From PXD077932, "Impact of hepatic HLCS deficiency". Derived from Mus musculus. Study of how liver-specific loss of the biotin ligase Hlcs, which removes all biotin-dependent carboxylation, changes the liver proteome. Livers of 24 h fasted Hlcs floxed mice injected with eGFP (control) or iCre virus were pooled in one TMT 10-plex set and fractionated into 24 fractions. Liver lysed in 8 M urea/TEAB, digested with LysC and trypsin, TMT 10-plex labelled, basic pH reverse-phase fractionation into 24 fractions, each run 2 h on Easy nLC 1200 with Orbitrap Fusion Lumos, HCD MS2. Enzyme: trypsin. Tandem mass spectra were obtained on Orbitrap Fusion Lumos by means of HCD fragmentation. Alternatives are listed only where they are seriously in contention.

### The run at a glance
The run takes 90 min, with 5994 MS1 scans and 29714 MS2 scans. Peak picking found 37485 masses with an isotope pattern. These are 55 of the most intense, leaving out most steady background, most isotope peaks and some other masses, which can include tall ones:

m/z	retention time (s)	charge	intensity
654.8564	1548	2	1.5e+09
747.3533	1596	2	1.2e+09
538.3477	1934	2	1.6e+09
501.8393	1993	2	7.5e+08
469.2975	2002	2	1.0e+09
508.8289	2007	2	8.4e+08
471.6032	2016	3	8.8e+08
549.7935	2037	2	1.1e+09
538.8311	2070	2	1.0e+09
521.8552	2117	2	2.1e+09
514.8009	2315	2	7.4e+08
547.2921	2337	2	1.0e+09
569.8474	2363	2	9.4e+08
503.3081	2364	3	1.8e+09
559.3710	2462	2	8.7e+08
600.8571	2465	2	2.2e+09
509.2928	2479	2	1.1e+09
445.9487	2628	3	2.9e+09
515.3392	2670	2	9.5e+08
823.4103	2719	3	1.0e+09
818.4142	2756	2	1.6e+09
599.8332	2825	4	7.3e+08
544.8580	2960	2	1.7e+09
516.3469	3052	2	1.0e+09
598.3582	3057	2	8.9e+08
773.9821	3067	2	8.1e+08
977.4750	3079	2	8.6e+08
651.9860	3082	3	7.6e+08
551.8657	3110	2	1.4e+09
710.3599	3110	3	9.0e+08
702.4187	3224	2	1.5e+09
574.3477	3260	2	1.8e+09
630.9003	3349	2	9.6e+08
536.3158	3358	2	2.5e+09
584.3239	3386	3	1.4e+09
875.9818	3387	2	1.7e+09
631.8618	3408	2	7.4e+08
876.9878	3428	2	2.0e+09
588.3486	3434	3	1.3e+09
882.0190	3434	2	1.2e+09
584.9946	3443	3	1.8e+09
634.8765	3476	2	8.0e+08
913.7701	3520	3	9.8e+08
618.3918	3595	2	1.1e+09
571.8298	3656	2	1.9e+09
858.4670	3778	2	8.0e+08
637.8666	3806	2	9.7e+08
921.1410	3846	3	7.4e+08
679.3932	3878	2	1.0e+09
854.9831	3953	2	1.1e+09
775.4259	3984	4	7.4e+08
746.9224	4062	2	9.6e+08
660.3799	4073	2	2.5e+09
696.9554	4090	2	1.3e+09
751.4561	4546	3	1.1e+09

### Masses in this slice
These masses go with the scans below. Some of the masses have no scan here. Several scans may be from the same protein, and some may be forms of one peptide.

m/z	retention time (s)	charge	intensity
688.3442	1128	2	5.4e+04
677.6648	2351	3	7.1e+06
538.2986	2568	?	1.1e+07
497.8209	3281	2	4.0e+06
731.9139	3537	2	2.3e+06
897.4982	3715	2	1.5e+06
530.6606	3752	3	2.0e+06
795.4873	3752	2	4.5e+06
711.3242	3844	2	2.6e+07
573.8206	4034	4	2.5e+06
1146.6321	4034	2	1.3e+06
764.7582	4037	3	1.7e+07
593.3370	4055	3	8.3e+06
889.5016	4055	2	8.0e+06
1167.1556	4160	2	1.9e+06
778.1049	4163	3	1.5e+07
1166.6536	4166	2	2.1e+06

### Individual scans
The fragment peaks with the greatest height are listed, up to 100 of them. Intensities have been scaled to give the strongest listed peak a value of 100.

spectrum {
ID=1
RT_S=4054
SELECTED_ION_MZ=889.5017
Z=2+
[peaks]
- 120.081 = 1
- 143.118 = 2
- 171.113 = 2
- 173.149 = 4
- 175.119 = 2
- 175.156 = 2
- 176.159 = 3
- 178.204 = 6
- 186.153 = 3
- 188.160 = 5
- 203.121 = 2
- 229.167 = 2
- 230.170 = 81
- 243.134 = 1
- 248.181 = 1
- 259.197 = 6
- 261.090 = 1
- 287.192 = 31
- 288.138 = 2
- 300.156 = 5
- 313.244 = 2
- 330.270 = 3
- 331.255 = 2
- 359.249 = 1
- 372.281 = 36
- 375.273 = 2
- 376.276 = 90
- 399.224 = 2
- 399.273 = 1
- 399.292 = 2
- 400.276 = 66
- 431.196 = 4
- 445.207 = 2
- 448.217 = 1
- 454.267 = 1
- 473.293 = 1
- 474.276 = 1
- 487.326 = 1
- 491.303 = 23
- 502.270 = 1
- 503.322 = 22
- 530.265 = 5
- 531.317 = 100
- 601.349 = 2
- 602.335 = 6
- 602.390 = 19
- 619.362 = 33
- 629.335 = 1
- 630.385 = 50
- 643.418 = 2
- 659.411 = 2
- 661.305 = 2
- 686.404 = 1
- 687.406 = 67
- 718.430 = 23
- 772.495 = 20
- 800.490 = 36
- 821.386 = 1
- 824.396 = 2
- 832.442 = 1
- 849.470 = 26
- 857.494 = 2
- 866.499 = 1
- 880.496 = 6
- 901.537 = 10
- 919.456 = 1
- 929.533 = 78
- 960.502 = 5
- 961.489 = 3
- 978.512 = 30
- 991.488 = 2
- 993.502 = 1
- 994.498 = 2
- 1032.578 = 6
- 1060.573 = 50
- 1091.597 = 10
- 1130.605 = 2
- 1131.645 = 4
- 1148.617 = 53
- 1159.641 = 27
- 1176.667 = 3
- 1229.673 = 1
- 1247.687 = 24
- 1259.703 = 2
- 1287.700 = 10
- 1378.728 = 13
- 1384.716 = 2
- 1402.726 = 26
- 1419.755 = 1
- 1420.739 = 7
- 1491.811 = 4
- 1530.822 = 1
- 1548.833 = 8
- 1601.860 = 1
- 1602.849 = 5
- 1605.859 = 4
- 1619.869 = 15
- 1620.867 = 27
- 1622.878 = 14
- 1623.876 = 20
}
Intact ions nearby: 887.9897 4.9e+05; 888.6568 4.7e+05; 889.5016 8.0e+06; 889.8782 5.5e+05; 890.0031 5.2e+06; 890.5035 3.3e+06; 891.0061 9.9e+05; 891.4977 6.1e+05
Peaks accounted for: 376.276 is y1+ +K(tmt); 491.303 is y2+ +D; 619.362 is y3+ +Q; 718.430 is y4+ +V; 849.470 is y5+ +M; 978.512 is y6+ +E; 1091.597 is y7+ +I; 1148.617 is y8+ +G; 1247.687 is y9+ +V; 1378.728 is y10+ +M; 1491.811 is y11+ +L; 287.192 is b1+ +(tmt)-G; 400.276 is b2+ +L; 531.317 is b3+ +M; 630.385 is b4+ +V; 687.406 is b5+ +G; 800.490 is b6+ +I; 929.533 is b7+ +E; 1060.573 is b8+ +M; 1159.641 is b9+ +V; 1287.700 is b10+ +Q; 1402.726 is b11+ +D; 359.249 is y1-NH3+; 473.293 is y2-H2O+; 474.276 is y2-NH3+; 601.349 is y3-H2O+; 602.335 is y3-NH3+; 832.442 is y5-NH3+; 960.502 is y6-H2O+; 961.489 is y6-NH3+; 1130.605 is y8-H2O+; 1229.673 is y9-H2O+; 1384.716 is b11-H2O+; 259.197 is a1+; 372.281 is a2+; 503.322 is a3+; 602.390 is a4+; 659.411 is a5+; 772.495 is a6+; 901.537 is a7+; 1032.578 is a8+; 1131.645 is a9+; 1259.703 is a10+; 880.496 is prec-H2O++; 143.118 is int GI-CO; 171.113 is int GI; 243.134 is int IE; 261.090 is int EM; 288.138 is int MVG; 300.156 is int GIE; 399.224 is int VGIE; 431.196 is int GIEM; 230.170 is whole tag
Best candidate: (tmt)-GLMVGIEMVQDK(tmt)
Confidence in the match: 99%
From: Alanine--glyoxylate aminotransferase 2, mitochondrial (Agxt2, Q3UEG6)

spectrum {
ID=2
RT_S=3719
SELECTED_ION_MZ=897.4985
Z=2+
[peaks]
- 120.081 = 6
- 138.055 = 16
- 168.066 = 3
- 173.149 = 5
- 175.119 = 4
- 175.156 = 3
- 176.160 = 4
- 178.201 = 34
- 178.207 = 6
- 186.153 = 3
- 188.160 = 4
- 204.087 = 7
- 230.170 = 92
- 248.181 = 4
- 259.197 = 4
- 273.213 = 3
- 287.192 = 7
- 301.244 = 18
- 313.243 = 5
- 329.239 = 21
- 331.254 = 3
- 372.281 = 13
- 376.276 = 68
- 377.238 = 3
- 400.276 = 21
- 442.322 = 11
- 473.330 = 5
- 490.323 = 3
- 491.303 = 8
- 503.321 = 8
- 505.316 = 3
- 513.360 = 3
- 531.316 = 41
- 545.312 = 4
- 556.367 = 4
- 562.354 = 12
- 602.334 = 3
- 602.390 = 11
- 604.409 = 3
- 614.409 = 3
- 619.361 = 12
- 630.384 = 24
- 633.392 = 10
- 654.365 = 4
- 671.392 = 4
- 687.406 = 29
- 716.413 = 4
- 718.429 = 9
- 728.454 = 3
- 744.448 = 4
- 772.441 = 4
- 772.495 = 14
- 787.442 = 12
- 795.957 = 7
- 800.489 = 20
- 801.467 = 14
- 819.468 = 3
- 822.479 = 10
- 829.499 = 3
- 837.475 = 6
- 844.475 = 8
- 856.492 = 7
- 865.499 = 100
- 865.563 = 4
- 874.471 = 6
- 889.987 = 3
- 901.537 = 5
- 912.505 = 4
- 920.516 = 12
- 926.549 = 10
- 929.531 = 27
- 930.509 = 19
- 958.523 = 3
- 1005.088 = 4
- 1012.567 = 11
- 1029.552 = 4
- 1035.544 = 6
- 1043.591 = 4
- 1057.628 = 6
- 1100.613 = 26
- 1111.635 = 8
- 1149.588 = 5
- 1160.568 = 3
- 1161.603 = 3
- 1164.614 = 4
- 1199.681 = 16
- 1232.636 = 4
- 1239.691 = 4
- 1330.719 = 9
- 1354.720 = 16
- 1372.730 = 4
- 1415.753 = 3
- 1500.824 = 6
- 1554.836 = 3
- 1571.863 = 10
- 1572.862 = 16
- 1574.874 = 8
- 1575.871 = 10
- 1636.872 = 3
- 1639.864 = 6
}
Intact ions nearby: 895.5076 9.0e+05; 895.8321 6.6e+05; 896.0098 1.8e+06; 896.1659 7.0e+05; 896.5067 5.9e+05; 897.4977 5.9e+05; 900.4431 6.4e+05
Against scan 1, the neutral mass is about 15.99 Da heavier. The peaks in common include that scan's b4+, b5+, b6+, b7+, y1+, y2+, y3+ and y4+. Shifted by that mass: that scan's y8+ to 1164.614.
Peaks accounted for: 376.276 is y1+ +K(tmt); 491.303 is y2+ +D; 619.361 is y3+ +Q; 718.429 is y4+ +V; 1164.614 is y8+; 287.192 is b1+ +(tmt)-G; 400.276 is b2+ +L; 531.316 is b3+ +M; 630.384 is b4+ +V; 687.406 is b5+ +G; 800.489 is b6+ +I; 929.531 is b7+ +E; 602.334 is y3-NH3+; 801.467 is y5-CH4SO+; 930.509 is y6-CH4SO+; 1043.591 is y7-CH4SO+; 1100.613 is y8-CH4SO+; 1199.681 is y9-CH4SO+; 1330.719 is y10-CH4SO+; 1012.567 is b8-CH4SO+; 1111.635 is b9-CH4SO+; 1239.691 is b10-CH4SO+; 1354.720 is b11-CH4SO+; 259.197 is a1+; 372.281 is a2+; 503.321 is a3+; 602.390 is a4+; 772.495 is a6+; 901.537 is a7+; 865.499 is prec-CH4SO++; 230.170 is whole tag
Best candidate: (tmt)-GLMVGIEM(ox)VQDK(tmt)
Confidence in the match: 99%
From: Alanine--glyoxylate aminotransferase 2, mitochondrial (Agxt2, Q3UEG6)

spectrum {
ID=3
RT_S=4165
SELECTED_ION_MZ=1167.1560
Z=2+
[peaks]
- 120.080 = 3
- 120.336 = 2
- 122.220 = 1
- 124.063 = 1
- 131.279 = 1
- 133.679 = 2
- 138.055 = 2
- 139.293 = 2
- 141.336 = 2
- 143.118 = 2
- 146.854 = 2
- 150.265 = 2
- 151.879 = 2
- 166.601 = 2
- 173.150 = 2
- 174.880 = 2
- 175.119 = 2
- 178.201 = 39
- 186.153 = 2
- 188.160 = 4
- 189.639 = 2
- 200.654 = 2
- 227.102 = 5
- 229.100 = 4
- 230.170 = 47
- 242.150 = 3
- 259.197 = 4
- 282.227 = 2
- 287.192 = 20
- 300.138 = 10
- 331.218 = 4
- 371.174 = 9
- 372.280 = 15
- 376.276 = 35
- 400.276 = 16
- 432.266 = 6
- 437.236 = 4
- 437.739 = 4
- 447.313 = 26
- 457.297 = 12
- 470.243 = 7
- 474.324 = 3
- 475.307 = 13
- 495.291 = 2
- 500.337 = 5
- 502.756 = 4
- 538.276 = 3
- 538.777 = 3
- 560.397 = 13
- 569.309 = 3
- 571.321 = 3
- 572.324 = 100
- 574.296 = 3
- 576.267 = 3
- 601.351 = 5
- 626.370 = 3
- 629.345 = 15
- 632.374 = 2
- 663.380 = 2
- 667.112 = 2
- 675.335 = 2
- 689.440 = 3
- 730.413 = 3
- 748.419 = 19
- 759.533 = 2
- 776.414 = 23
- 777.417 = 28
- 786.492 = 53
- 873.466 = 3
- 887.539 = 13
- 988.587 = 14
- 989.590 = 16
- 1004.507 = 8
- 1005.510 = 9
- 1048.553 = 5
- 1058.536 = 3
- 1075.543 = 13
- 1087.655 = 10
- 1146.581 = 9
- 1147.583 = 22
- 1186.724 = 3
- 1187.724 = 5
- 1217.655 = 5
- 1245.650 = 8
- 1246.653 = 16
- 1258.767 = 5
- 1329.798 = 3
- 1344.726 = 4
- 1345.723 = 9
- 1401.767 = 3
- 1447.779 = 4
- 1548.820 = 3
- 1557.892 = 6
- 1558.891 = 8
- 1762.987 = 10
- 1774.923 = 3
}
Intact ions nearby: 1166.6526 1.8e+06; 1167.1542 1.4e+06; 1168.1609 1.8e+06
Peaks accounted for: 376.276 is y1+ +K(tmt); 447.313 is y2+ +A; 560.397 is y3+ +I; 689.440 is y4+ +E; 786.492 is y5+ +P; 887.539 is y6+ +T; 988.587 is y7+ +T; 1087.655 is y8+ +V; 1186.724 is y9+ +V; 287.192 is b1+ +(tmt)-G; 400.276 is b2+ +I; 457.297 is b3+ +G; 572.324 is b4+ +N(deam); 629.345 is b5+ +G; 776.414 is b6+ +F; 873.466 is b7+ +P; 1004.507 is b8+ +M; 1075.543 is b9+ +A; 1146.581 is b10+ +A; 1245.650 is b11+ +V; 1344.726 is b12+ +V; 259.197 is a1+; 372.280 is a2+; 601.351 is a5+; 748.419 is a6+; 1217.655 is a11+; 227.102 is int PE; 229.100 is int PM; 242.150 is int AAV; 300.138 is int PMA; 371.174 is int PMAA; 470.243 is int PMAAV; 569.309 is int PMAAVV; 120.080 is F immonium; 230.170 is whole tag; 777.417 is b6+ isotope; 989.590 is y7+ isotope; 1005.510 is b8+ isotope; 1147.583 is b10+ isotope; 1187.724 is y9+ isotope; 1246.653 is b11+ isotope; 1345.723 is b12+ isotope
Best candidate: (tmt)-GIGN(deam)GFPMAAVVTTPEIAK(tmt) picked at isotope +1
Confidence in the match: 90%
From: Alanine--glyoxylate aminotransferase 2, mitochondrial (Agxt2, Q3UEG6)

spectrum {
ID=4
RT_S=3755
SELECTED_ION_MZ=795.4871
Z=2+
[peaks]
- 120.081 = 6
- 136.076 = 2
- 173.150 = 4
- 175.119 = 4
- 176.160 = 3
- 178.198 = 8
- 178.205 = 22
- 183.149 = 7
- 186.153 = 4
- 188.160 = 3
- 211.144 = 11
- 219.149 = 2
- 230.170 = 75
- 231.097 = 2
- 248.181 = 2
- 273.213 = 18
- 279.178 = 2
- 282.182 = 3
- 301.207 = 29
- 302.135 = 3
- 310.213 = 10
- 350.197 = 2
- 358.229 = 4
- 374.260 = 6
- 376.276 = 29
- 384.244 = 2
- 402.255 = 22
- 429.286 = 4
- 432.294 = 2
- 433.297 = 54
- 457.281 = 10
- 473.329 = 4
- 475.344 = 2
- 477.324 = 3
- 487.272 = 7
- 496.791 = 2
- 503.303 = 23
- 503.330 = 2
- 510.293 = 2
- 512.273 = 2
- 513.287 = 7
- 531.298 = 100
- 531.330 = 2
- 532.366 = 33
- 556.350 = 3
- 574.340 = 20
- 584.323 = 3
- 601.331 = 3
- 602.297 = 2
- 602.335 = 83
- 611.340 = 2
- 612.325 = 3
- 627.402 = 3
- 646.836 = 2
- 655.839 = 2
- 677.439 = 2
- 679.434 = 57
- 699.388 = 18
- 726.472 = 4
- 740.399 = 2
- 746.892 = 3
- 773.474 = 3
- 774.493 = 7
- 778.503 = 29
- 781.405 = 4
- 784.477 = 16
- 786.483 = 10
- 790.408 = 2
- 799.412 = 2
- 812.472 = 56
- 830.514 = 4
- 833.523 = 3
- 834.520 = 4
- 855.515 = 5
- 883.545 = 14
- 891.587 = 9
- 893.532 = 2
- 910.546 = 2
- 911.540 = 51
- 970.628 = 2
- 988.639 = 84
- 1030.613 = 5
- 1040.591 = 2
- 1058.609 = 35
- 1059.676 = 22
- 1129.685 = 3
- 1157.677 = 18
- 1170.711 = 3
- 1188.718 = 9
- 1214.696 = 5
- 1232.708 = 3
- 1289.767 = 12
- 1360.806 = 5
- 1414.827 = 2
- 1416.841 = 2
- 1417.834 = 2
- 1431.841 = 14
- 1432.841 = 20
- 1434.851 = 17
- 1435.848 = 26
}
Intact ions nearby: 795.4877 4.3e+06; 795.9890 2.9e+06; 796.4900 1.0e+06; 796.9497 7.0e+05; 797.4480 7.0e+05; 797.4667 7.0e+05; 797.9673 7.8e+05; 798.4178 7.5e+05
Peaks accounted for: 376.276 is y1+ +K(tmt); 433.297 is y2+ +G; 532.366 is y3+ +V; 679.434 is y4+ +F; 778.503 is y5+ +V; 891.587 is y6+ +L; 988.639 is y7+ +P; 1059.676 is y8+ +A; 1188.718 is y9+ +E; 1289.767 is y10+ +T; 301.207 is b1+ +(tmt)-A; 402.255 is b2+ +T; 531.298 is b3+ +E; 602.335 is b4+ +A; 699.388 is b5+ +P; 812.472 is b6+ +L; 911.540 is b7+ +V; 1058.609 is b8+ +F; 1157.677 is b9+ +V; 1214.696 is b10+ +G; 1170.711 is y9-H2O+; 384.244 is b2-H2O+; 513.287 is b3-H2O+; 584.323 is b4-H2O+; 893.532 is b7-H2O+; 1040.591 is b8-H2O+; 273.213 is a1+; 374.260 is a2+; 503.303 is a3+; 574.340 is a4+; 784.477 is a6+; 883.545 is a7+; 1030.613 is a8+; 1129.685 is a9+; 786.483 is prec-H2O++; 183.149 is int PL-CO; 211.144 is int PL; 231.097 is int TE; 282.182 is int APL; 302.135 is int TEA; 310.213 is int PLV; 457.281 is int PLVF; 556.350 is int PLVFV; 120.081 is F immonium; 230.170 is whole tag
Best candidate: (tmt)-ATEAPLVFVGK(tmt)
Confidence in the match: 99%
From: Cytosol aminopeptidase (Lap3, Q9CPY7)

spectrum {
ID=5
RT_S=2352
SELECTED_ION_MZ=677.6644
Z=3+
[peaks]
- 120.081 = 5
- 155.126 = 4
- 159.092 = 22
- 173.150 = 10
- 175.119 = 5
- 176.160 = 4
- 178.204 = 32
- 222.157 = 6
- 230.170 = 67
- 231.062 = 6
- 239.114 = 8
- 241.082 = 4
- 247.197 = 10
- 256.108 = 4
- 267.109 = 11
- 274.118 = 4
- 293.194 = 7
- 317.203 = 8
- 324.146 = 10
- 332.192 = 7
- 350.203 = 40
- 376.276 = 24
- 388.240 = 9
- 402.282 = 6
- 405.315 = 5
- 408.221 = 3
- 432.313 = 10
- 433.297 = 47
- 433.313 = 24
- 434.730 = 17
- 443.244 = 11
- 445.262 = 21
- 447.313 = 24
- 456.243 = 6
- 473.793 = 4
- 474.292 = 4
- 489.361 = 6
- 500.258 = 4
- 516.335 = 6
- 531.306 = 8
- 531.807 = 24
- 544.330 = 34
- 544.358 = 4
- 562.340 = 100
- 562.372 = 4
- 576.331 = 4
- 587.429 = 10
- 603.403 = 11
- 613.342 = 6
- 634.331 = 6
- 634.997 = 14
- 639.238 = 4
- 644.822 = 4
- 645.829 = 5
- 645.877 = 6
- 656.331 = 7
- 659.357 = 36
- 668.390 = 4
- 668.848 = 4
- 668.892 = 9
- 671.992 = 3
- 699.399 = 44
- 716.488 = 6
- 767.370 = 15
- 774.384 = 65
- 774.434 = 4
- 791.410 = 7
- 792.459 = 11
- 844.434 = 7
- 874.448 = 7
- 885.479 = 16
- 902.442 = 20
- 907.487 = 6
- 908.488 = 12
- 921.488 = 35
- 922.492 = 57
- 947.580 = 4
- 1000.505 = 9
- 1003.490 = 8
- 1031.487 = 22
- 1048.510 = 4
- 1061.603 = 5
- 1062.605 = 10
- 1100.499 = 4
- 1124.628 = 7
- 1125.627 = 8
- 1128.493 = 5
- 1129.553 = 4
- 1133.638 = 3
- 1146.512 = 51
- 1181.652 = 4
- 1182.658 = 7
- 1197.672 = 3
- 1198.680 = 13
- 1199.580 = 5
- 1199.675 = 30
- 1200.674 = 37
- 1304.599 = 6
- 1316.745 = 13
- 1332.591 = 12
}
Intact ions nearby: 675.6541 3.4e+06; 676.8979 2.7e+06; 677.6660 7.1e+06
Peaks accounted for: 376.276 is y1+ +K(tmt); 433.297 is y2+ +G; 562.340 is y3+ +E; 699.399 is y4+ +H; 350.203 is y4++; 885.479 is y5+ +W; 443.244 is y5++; 1000.505 is y6+ +N(deam); 1129.553 is y7+ +E; 317.203 is b1+ +(tmt)-S; 388.240 is b2+ +A; 445.262 is b3+ +G; 544.330 is b4+ +V; 659.357 is b5+ +D; 774.384 is b6+ +D; 902.442 is b7+ +Q; 1031.487 is b8+ +E; 1146.512 is b9+ +N(deam); 1332.591 is b10+ +W; 434.730 is y5-NH3++; 1128.493 is b9-H2O+; 516.335 is a4+; 874.448 is a7+; 1003.490 is a8+; 1304.599 is a10+; 671.992 is prec-NH3+++; 231.062 is int DD; 239.114 is int HE-CO; 267.109 is int HE; 324.146 is int WH; 159.092 is W immonium; 230.170 is whole tag
Best candidate: (tmt)-SAGVDDQEN(deam)WHEGK(tmt)
Confidence in the match: 99%
From: Cytosol aminopeptidase (Lap3, Q9CPY7)

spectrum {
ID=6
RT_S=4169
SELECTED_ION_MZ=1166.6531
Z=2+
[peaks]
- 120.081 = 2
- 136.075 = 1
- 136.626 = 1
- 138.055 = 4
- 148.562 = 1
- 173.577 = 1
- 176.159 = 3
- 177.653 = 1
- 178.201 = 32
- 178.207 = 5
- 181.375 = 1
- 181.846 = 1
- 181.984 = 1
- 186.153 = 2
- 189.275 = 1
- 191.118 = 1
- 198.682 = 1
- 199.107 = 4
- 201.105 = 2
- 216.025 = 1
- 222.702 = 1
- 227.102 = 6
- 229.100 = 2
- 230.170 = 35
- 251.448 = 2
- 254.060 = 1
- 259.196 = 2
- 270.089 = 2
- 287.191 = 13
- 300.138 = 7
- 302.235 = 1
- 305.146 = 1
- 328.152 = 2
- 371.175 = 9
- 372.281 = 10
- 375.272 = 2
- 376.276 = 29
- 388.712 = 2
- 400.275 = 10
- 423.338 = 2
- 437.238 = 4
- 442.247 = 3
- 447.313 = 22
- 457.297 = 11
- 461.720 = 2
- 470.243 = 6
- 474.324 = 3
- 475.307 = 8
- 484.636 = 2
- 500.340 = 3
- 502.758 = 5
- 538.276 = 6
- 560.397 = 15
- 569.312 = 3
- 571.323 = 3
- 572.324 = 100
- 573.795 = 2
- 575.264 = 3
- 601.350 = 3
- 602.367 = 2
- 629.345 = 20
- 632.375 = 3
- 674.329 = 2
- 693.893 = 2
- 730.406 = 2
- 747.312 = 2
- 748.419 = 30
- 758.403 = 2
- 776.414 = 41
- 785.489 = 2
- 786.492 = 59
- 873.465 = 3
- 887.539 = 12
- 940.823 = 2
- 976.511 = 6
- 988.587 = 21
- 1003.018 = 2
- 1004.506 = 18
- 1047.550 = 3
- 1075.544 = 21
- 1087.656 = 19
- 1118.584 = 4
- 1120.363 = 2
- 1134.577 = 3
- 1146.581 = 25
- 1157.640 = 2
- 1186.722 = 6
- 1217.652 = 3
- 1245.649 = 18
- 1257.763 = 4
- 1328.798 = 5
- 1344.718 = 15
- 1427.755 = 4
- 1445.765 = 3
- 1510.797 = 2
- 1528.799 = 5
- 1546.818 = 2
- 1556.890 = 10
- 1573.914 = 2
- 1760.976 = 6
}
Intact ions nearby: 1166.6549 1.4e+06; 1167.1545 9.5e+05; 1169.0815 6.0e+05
Peaks accounted for: 376.276 is y1+ +K(tmt); 447.313 is y2+ +A; 560.397 is y3+ +I; 786.492 is y5+ +PE; 887.539 is y6+ +T; 988.587 is y7+ +T; 1087.656 is y8+ +V; 1186.722 is y9+ +V; 1257.763 is y10+ +A; 1328.798 is y11+ +A; 1556.890 is y13+ +PM; 1760.976 is y15+ +GF; 287.191 is b1+ +(tmt)-G; 400.275 is b2+ +I; 457.297 is b3+ +G; 572.324 is b4+ +N(deam); 629.345 is b5+ +G; 776.414 is b6+ +F; 873.465 is b7+ +P; 1004.506 is b8+ +M; 1075.544 is b9+ +A; 1146.581 is b10+ +A; 1245.649 is b11+ +V; 1344.718 is b12+ +V; 1445.765 is b13+ +T; 1546.818 is b14+ +T; 758.403 is b6-H2O+; 1427.755 is b13-H2O+; 1528.799 is b14-H2O+; 259.196 is a1+; 372.281 is a2+; 601.350 is a5+; 748.419 is a6+; 976.511 is a8+; 1047.550 is a9+; 1118.584 is a10+; 1217.652 is a11+; 1157.640 is prec-H2O++; 199.107 is int TP; 201.105 is int PM-CO; 227.102 is int PE; 229.100 is int PM; 300.138 is int PMA; 328.152 is int TPE; 371.175 is int PMAA; 470.243 is int PMAAV; 569.312 is int PMAAVV; 120.081 is F immonium; 230.170 is whole tag
Best candidate: (tmt)-GIGN(deam)GFPMAAVVTTPEIAK(tmt)
Confidence in the match: 99%
From: Alanine--glyoxylate aminotransferase 2, mitochondrial (Agxt2, Q3UEG6)

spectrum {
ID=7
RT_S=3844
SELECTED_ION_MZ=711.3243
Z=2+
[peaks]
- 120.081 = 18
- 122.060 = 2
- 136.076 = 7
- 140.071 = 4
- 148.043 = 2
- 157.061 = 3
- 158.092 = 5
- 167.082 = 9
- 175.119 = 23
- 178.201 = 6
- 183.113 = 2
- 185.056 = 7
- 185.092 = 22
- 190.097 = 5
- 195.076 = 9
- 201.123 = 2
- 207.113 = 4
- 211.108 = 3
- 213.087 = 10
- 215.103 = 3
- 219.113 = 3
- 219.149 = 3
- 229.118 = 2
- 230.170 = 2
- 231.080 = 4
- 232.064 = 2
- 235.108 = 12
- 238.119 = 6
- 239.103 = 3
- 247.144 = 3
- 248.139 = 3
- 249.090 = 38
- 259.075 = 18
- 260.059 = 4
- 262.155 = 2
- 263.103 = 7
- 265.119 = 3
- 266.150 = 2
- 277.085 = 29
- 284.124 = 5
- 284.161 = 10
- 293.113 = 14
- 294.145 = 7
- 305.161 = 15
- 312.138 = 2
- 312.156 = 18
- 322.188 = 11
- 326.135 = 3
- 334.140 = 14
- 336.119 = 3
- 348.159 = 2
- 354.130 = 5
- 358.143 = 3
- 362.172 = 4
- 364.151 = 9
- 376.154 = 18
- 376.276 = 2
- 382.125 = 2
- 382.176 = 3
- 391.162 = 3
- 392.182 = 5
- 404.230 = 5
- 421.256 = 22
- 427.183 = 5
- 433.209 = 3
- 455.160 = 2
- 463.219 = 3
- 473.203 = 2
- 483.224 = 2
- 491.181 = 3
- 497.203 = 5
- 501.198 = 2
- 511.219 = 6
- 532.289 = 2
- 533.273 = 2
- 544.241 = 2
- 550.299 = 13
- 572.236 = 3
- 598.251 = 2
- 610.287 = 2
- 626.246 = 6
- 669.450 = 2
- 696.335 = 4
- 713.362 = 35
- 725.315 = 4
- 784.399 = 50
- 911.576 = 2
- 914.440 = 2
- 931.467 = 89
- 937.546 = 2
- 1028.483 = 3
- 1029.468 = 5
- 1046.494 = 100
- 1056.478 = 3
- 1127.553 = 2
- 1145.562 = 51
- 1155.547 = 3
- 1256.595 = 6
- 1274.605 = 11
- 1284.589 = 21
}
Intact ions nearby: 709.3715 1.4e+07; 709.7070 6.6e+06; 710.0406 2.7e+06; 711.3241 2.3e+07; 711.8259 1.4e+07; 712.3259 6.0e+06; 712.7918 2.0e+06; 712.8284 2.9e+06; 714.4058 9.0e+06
Peaks accounted for: 175.119 is y1+ +R; 322.188 is y2+ +F; 421.256 is y3+ +V; 550.299 is y4+ +E; 713.362 is y5+ +Y; 784.399 is y6+ +A; 931.467 is y7+ +F; 1046.494 is y8+ +D; 1145.562 is y9+ +V; 1274.605 is y10+ +E; 277.085 is b2+ +M(ox)E; 376.154 is b3+ +V; 491.181 is b4+ +D; 158.092 is y1-NH3+; 305.161 is y2-NH3+; 404.230 is y3-NH3+; 532.289 is y4-H2O+; 533.273 is y4-NH3+; 696.335 is y5-NH3+; 914.440 is y7-NH3+; 1028.483 is y8-H2O+; 1029.468 is y8-NH3+; 1127.553 is y9-H2O+; 1256.595 is y10-H2O+; 213.087 is b2-CH4SO+; 259.075 is b2-H2O+; 312.156 is b3-CH4SO+; 358.143 is b3-H2O+; 427.183 is b4-CH4SO+; 249.090 is a2+; 348.159 is a3+; 201.123 is int EV-CO; 207.113 is int AY-CO; 211.108 is int EV-H2O; 215.103 is int VD; 219.113 is int FA; 219.149 is int VF-CO; 229.118 is int EV; 235.108 is int AY; 247.144 is int VF; 263.103 is int DF; 265.119 is int YE-CO; 293.113 is int YE; 334.140 is int DFA; 362.172 is int VDF; 364.151 is int AYE; 382.176 is int FAY; 392.182 is int YEV; 433.209 is int VDFA; 463.219 is int AYEV; 497.203 is int DFAY; 511.219 is int FAYE; 120.081 is F immonium; 136.076 is Y immonium
Best candidate: M(ox)EVDFAYEVFR
Confidence in the match: 99%
From: Alanine--glyoxylate aminotransferase 2, mitochondrial (Agxt2, Q3UEG6)

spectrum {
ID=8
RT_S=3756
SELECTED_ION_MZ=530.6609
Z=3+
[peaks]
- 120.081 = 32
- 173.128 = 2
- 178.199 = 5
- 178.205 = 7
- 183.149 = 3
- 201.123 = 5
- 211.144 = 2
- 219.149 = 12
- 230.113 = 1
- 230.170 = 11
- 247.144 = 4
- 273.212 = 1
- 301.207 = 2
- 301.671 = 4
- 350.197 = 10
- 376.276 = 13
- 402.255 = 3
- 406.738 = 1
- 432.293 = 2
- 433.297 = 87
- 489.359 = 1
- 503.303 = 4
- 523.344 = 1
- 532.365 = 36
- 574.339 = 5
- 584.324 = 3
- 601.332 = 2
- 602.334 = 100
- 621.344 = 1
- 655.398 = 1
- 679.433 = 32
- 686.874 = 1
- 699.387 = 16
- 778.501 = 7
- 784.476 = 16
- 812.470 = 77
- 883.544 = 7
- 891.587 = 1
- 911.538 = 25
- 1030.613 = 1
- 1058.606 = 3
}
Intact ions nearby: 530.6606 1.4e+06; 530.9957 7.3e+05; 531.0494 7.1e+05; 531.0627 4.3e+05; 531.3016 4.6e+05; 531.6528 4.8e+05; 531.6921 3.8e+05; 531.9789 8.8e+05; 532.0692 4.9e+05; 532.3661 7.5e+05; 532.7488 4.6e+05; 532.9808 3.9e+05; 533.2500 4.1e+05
Same neutral mass as scan 4, in a different charge state and at about the same time. Recurring here: that scan's b7+, b8+, y1+, y2+, y3+, y4+, y5+ and y6+.
Peaks accounted for: 376.276 is y1+ +K(tmt); 433.297 is y2+ +G; 532.365 is y3+ +V; 679.433 is y4+ +F; 778.501 is y5+ +V; 891.587 is y6+ +L; 301.207 is b1+ +(tmt)-A; 402.255 is b2+ +T; 602.334 is b4+ +EA; 699.387 is b5+ +P; 812.470 is b6+ +L; 911.538 is b7+ +V; 1058.606 is b8+ +F; 584.324 is b4-H2O+; 273.212 is a1+; 503.303 is a3+; 574.339 is a4+; 784.476 is a6+; 883.544 is a7+; 1030.613 is a8+; 183.149 is int PL-CO; 211.144 is int PL; 219.149 is int VF-CO; 247.144 is int VF; 120.081 is F immonium; 230.170 is whole tag
Best candidate: (tmt)-ATEAPLVFVGK(tmt)
Confidence in the match: 99%
From: Cytosol aminopeptidase (Lap3, Q9CPY7)

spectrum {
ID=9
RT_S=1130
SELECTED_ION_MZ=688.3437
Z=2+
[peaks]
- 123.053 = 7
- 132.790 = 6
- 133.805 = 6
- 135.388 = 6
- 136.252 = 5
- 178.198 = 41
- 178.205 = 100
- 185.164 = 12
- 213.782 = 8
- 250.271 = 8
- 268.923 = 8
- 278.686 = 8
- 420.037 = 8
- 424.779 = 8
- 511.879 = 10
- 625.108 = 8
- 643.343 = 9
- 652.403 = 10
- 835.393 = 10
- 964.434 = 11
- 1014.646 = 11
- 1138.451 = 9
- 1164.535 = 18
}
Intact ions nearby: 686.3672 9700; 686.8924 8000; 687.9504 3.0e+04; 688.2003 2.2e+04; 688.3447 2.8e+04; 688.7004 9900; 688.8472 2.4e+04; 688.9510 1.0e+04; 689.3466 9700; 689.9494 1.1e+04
Peaks accounted for: none
Best candidate: none found

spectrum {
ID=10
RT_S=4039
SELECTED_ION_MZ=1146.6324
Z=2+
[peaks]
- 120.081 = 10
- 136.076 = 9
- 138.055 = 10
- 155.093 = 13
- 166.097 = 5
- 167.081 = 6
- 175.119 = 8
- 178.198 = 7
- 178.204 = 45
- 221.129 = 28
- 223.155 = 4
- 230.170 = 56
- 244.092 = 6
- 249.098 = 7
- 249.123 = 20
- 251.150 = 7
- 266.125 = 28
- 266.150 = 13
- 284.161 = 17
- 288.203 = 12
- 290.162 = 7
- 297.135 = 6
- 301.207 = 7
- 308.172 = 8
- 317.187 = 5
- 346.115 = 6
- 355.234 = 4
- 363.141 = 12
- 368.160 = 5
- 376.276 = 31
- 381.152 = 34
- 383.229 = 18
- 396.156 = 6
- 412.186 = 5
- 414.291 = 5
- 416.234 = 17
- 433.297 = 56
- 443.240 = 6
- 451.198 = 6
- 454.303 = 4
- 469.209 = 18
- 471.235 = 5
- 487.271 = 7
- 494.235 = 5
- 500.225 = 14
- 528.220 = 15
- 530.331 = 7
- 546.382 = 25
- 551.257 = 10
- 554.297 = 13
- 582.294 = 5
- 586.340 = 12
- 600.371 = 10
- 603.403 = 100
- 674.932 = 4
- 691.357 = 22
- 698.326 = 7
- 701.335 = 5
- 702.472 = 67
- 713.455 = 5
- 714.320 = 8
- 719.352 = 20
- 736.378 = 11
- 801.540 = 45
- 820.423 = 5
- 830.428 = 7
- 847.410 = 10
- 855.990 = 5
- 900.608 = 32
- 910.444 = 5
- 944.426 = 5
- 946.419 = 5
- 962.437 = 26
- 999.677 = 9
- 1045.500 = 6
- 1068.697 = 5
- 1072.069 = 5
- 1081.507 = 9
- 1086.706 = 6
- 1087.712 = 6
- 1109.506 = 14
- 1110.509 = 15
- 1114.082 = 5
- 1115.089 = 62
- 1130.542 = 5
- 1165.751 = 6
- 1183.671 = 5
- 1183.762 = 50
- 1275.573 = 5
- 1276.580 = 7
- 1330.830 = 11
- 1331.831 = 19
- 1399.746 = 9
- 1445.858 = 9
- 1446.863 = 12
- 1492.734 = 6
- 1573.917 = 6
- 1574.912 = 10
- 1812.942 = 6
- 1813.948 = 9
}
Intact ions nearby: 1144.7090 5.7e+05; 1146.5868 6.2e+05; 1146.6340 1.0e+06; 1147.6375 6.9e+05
Peaks accounted for: 376.276 is y1+ +K(tmt); 433.297 is y2+ +G; 546.382 is y3+ +L; 603.403 is y4+ +G; 702.472 is y5+ +V; 801.540 is y6+ +V; 900.608 is y7+ +V; 999.677 is y8+ +V; 1086.706 is y9+ +S; 1183.762 is y10+ +P; 1330.830 is y11+ +F; 1445.858 is y12+ +D; 1573.917 is y13+ +Q; 855.990 is y14++ +H; 249.123 is b2+ +TF; 412.186 is b3+ +Y; 469.209 is b4+ +G; 582.294 is b5+ +L; 719.352 is b6+ +H; 847.410 is b7+ +Q; 962.437 is b8+ +D; 1109.506 is b9+ +F; 1068.697 is y9-H2O+; 1165.751 is y10-H2O+; 451.198 is b4-H2O+; 701.335 is b6-H2O+; 944.426 is b8-H2O+; 1275.573 is b11-H2O+; 221.129 is a2+; 554.297 is a5+; 691.357 is a6+; 1081.507 is a9+; 223.155 is int LH-CO; 244.092 is int QD; 251.150 is int LH; 266.125 is int HQ; 266.150 is int PSV-H2O; 284.161 is int PSV; 308.172 is int GLH; 355.234 is int VVVG; 368.160 is int FYG; 381.152 is int HQD; 383.229 is int PSVV; 471.235 is int YGLH; 494.235 is int LHQD; 528.220 is int HQDF; 120.081 is F immonium; 136.076 is Y immonium; 230.170 is whole tag; 1087.712 is y9+ isotope; 1110.509 is b9+ isotope; 1276.580 is b11-H2O+ isotope; 1446.863 is y12+ isotope; 1574.912 is y13+ isotope
Best candidate: TFYGLHQDFPSVVVVGLGK(tmt)
Confidence in the match: 99%
From: Cytosol aminopeptidase (Lap3, Q9CPY7)

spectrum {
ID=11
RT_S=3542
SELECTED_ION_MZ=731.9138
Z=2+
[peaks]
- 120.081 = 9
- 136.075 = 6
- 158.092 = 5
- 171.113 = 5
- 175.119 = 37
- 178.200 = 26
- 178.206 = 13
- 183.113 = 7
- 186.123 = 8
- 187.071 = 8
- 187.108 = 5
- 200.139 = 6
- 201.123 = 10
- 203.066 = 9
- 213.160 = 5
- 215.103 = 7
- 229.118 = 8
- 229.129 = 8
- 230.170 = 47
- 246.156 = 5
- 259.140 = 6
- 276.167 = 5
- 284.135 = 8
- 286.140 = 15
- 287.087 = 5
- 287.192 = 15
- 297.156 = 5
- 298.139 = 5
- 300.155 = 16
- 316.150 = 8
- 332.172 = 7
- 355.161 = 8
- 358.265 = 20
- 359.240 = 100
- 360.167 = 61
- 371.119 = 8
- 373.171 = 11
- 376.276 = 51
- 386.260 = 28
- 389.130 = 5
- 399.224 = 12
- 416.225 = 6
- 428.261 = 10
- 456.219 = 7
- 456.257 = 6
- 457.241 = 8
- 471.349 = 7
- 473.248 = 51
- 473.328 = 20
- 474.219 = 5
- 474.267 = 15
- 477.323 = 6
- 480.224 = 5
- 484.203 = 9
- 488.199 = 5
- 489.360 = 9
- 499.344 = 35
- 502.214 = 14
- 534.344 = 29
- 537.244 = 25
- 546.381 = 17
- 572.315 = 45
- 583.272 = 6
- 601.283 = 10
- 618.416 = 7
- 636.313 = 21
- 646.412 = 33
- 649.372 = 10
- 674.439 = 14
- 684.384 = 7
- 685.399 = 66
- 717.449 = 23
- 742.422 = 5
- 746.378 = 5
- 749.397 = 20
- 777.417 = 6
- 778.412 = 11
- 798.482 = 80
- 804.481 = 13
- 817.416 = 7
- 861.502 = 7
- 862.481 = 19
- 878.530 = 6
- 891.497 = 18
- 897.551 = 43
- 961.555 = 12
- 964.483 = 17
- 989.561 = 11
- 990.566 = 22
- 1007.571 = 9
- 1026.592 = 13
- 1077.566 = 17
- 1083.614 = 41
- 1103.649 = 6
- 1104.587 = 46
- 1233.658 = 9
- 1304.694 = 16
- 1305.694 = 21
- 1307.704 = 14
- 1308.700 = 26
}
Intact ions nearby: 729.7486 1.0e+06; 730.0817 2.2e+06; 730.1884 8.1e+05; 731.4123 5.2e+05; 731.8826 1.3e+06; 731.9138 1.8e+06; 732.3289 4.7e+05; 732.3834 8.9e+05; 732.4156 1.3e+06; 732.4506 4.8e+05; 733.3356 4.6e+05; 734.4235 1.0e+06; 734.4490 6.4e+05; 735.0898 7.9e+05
Peaks accounted for: 175.119 is y1+ +R; 246.156 is y2+ +A; 359.240 is y3+ +L; 474.267 is y4+ +N(deam); 746.378 is y7+ +SGQ; 817.416 is y8+ +A; 964.483 is y9+ +F; 1077.566 is y10+ +L; 287.192 is b1+ +(tmt)-G; 386.260 is b2+ +V; 499.344 is b3+ +L; 646.412 is b4+ +F; 717.449 is b5+ +A; 804.481 is b6+ +S; 861.502 is b7+ +G; 989.561 is b8+ +Q; 1104.587 is b9+ +N(deam); 158.092 is y1-NH3+; 229.129 is y2-NH3+; 456.257 is y4-H2O+; 457.241 is y4-NH3+; 358.265 is a2+; 471.349 is a3+; 618.416 is a4+; 300.155 is int N(deam)LA; 120.081 is F immonium; 230.170 is whole tag
Best candidate: (tmt)-GVLFASGQN(deam)LAR
Confidence in the match: 99%
From: Cytosol aminopeptidase (Lap3, Q9CPY7)

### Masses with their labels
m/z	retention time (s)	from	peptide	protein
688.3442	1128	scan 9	unassigned	-
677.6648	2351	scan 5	(tmt)-SAGVDDQEN(deam)WHEGK(tmt)	Lap3
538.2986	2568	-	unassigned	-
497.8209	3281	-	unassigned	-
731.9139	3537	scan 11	(tmt)-GVLFASGQN(deam)LAR	Lap3
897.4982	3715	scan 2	(tmt)-GLMVGIEM(ox)VQDK(tmt)	Agxt2
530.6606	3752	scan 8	(tmt)-ATEAPLVFVGK(tmt)	Lap3
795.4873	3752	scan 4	(tmt)-ATEAPLVFVGK(tmt)	Lap3
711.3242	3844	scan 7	M(ox)EVDFAYEVFR	Agxt2
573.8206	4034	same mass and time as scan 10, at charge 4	TFYGLHQDFPSVVVVGLGK(tmt)	Lap3
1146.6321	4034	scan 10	TFYGLHQDFPSVVVVGLGK(tmt)	Lap3
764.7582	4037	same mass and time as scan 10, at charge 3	TFYGLHQDFPSVVVVGLGK(tmt)	Lap3
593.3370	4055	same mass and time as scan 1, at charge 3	(tmt)-GLMVGIEMVQDK(tmt)	Agxt2
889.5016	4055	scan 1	(tmt)-GLMVGIEMVQDK(tmt)	Agxt2
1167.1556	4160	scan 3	(tmt)-GIGN(deam)GFPMAAVVTTPEIAK(tmt) picked at isotope +1	Agxt2
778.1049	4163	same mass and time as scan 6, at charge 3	(tmt)-GIGN(deam)GFPMAAVVTTPEIAK(tmt)	Agxt2
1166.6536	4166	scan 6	(tmt)-GIGN(deam)GFPMAAVVTTPEIAK(tmt)	Agxt2

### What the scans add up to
- Scans 1, 2, 3, 6 and 7: 3 peptides of Alanine--glyoxylate aminotransferase 2, mitochondrial (Agxt2, Q3UEG6). These scans cover residues 350-368, 434-445 and 491-501 of its 513 residues.
- Scans 4, 5, 8, 10 and 11: 4 peptides of Cytosol aminopeptidase (Lap3, Q9CPY7). These scans cover residues 85-103, 105-118, 189-200 and 272-282 of its 519 residues.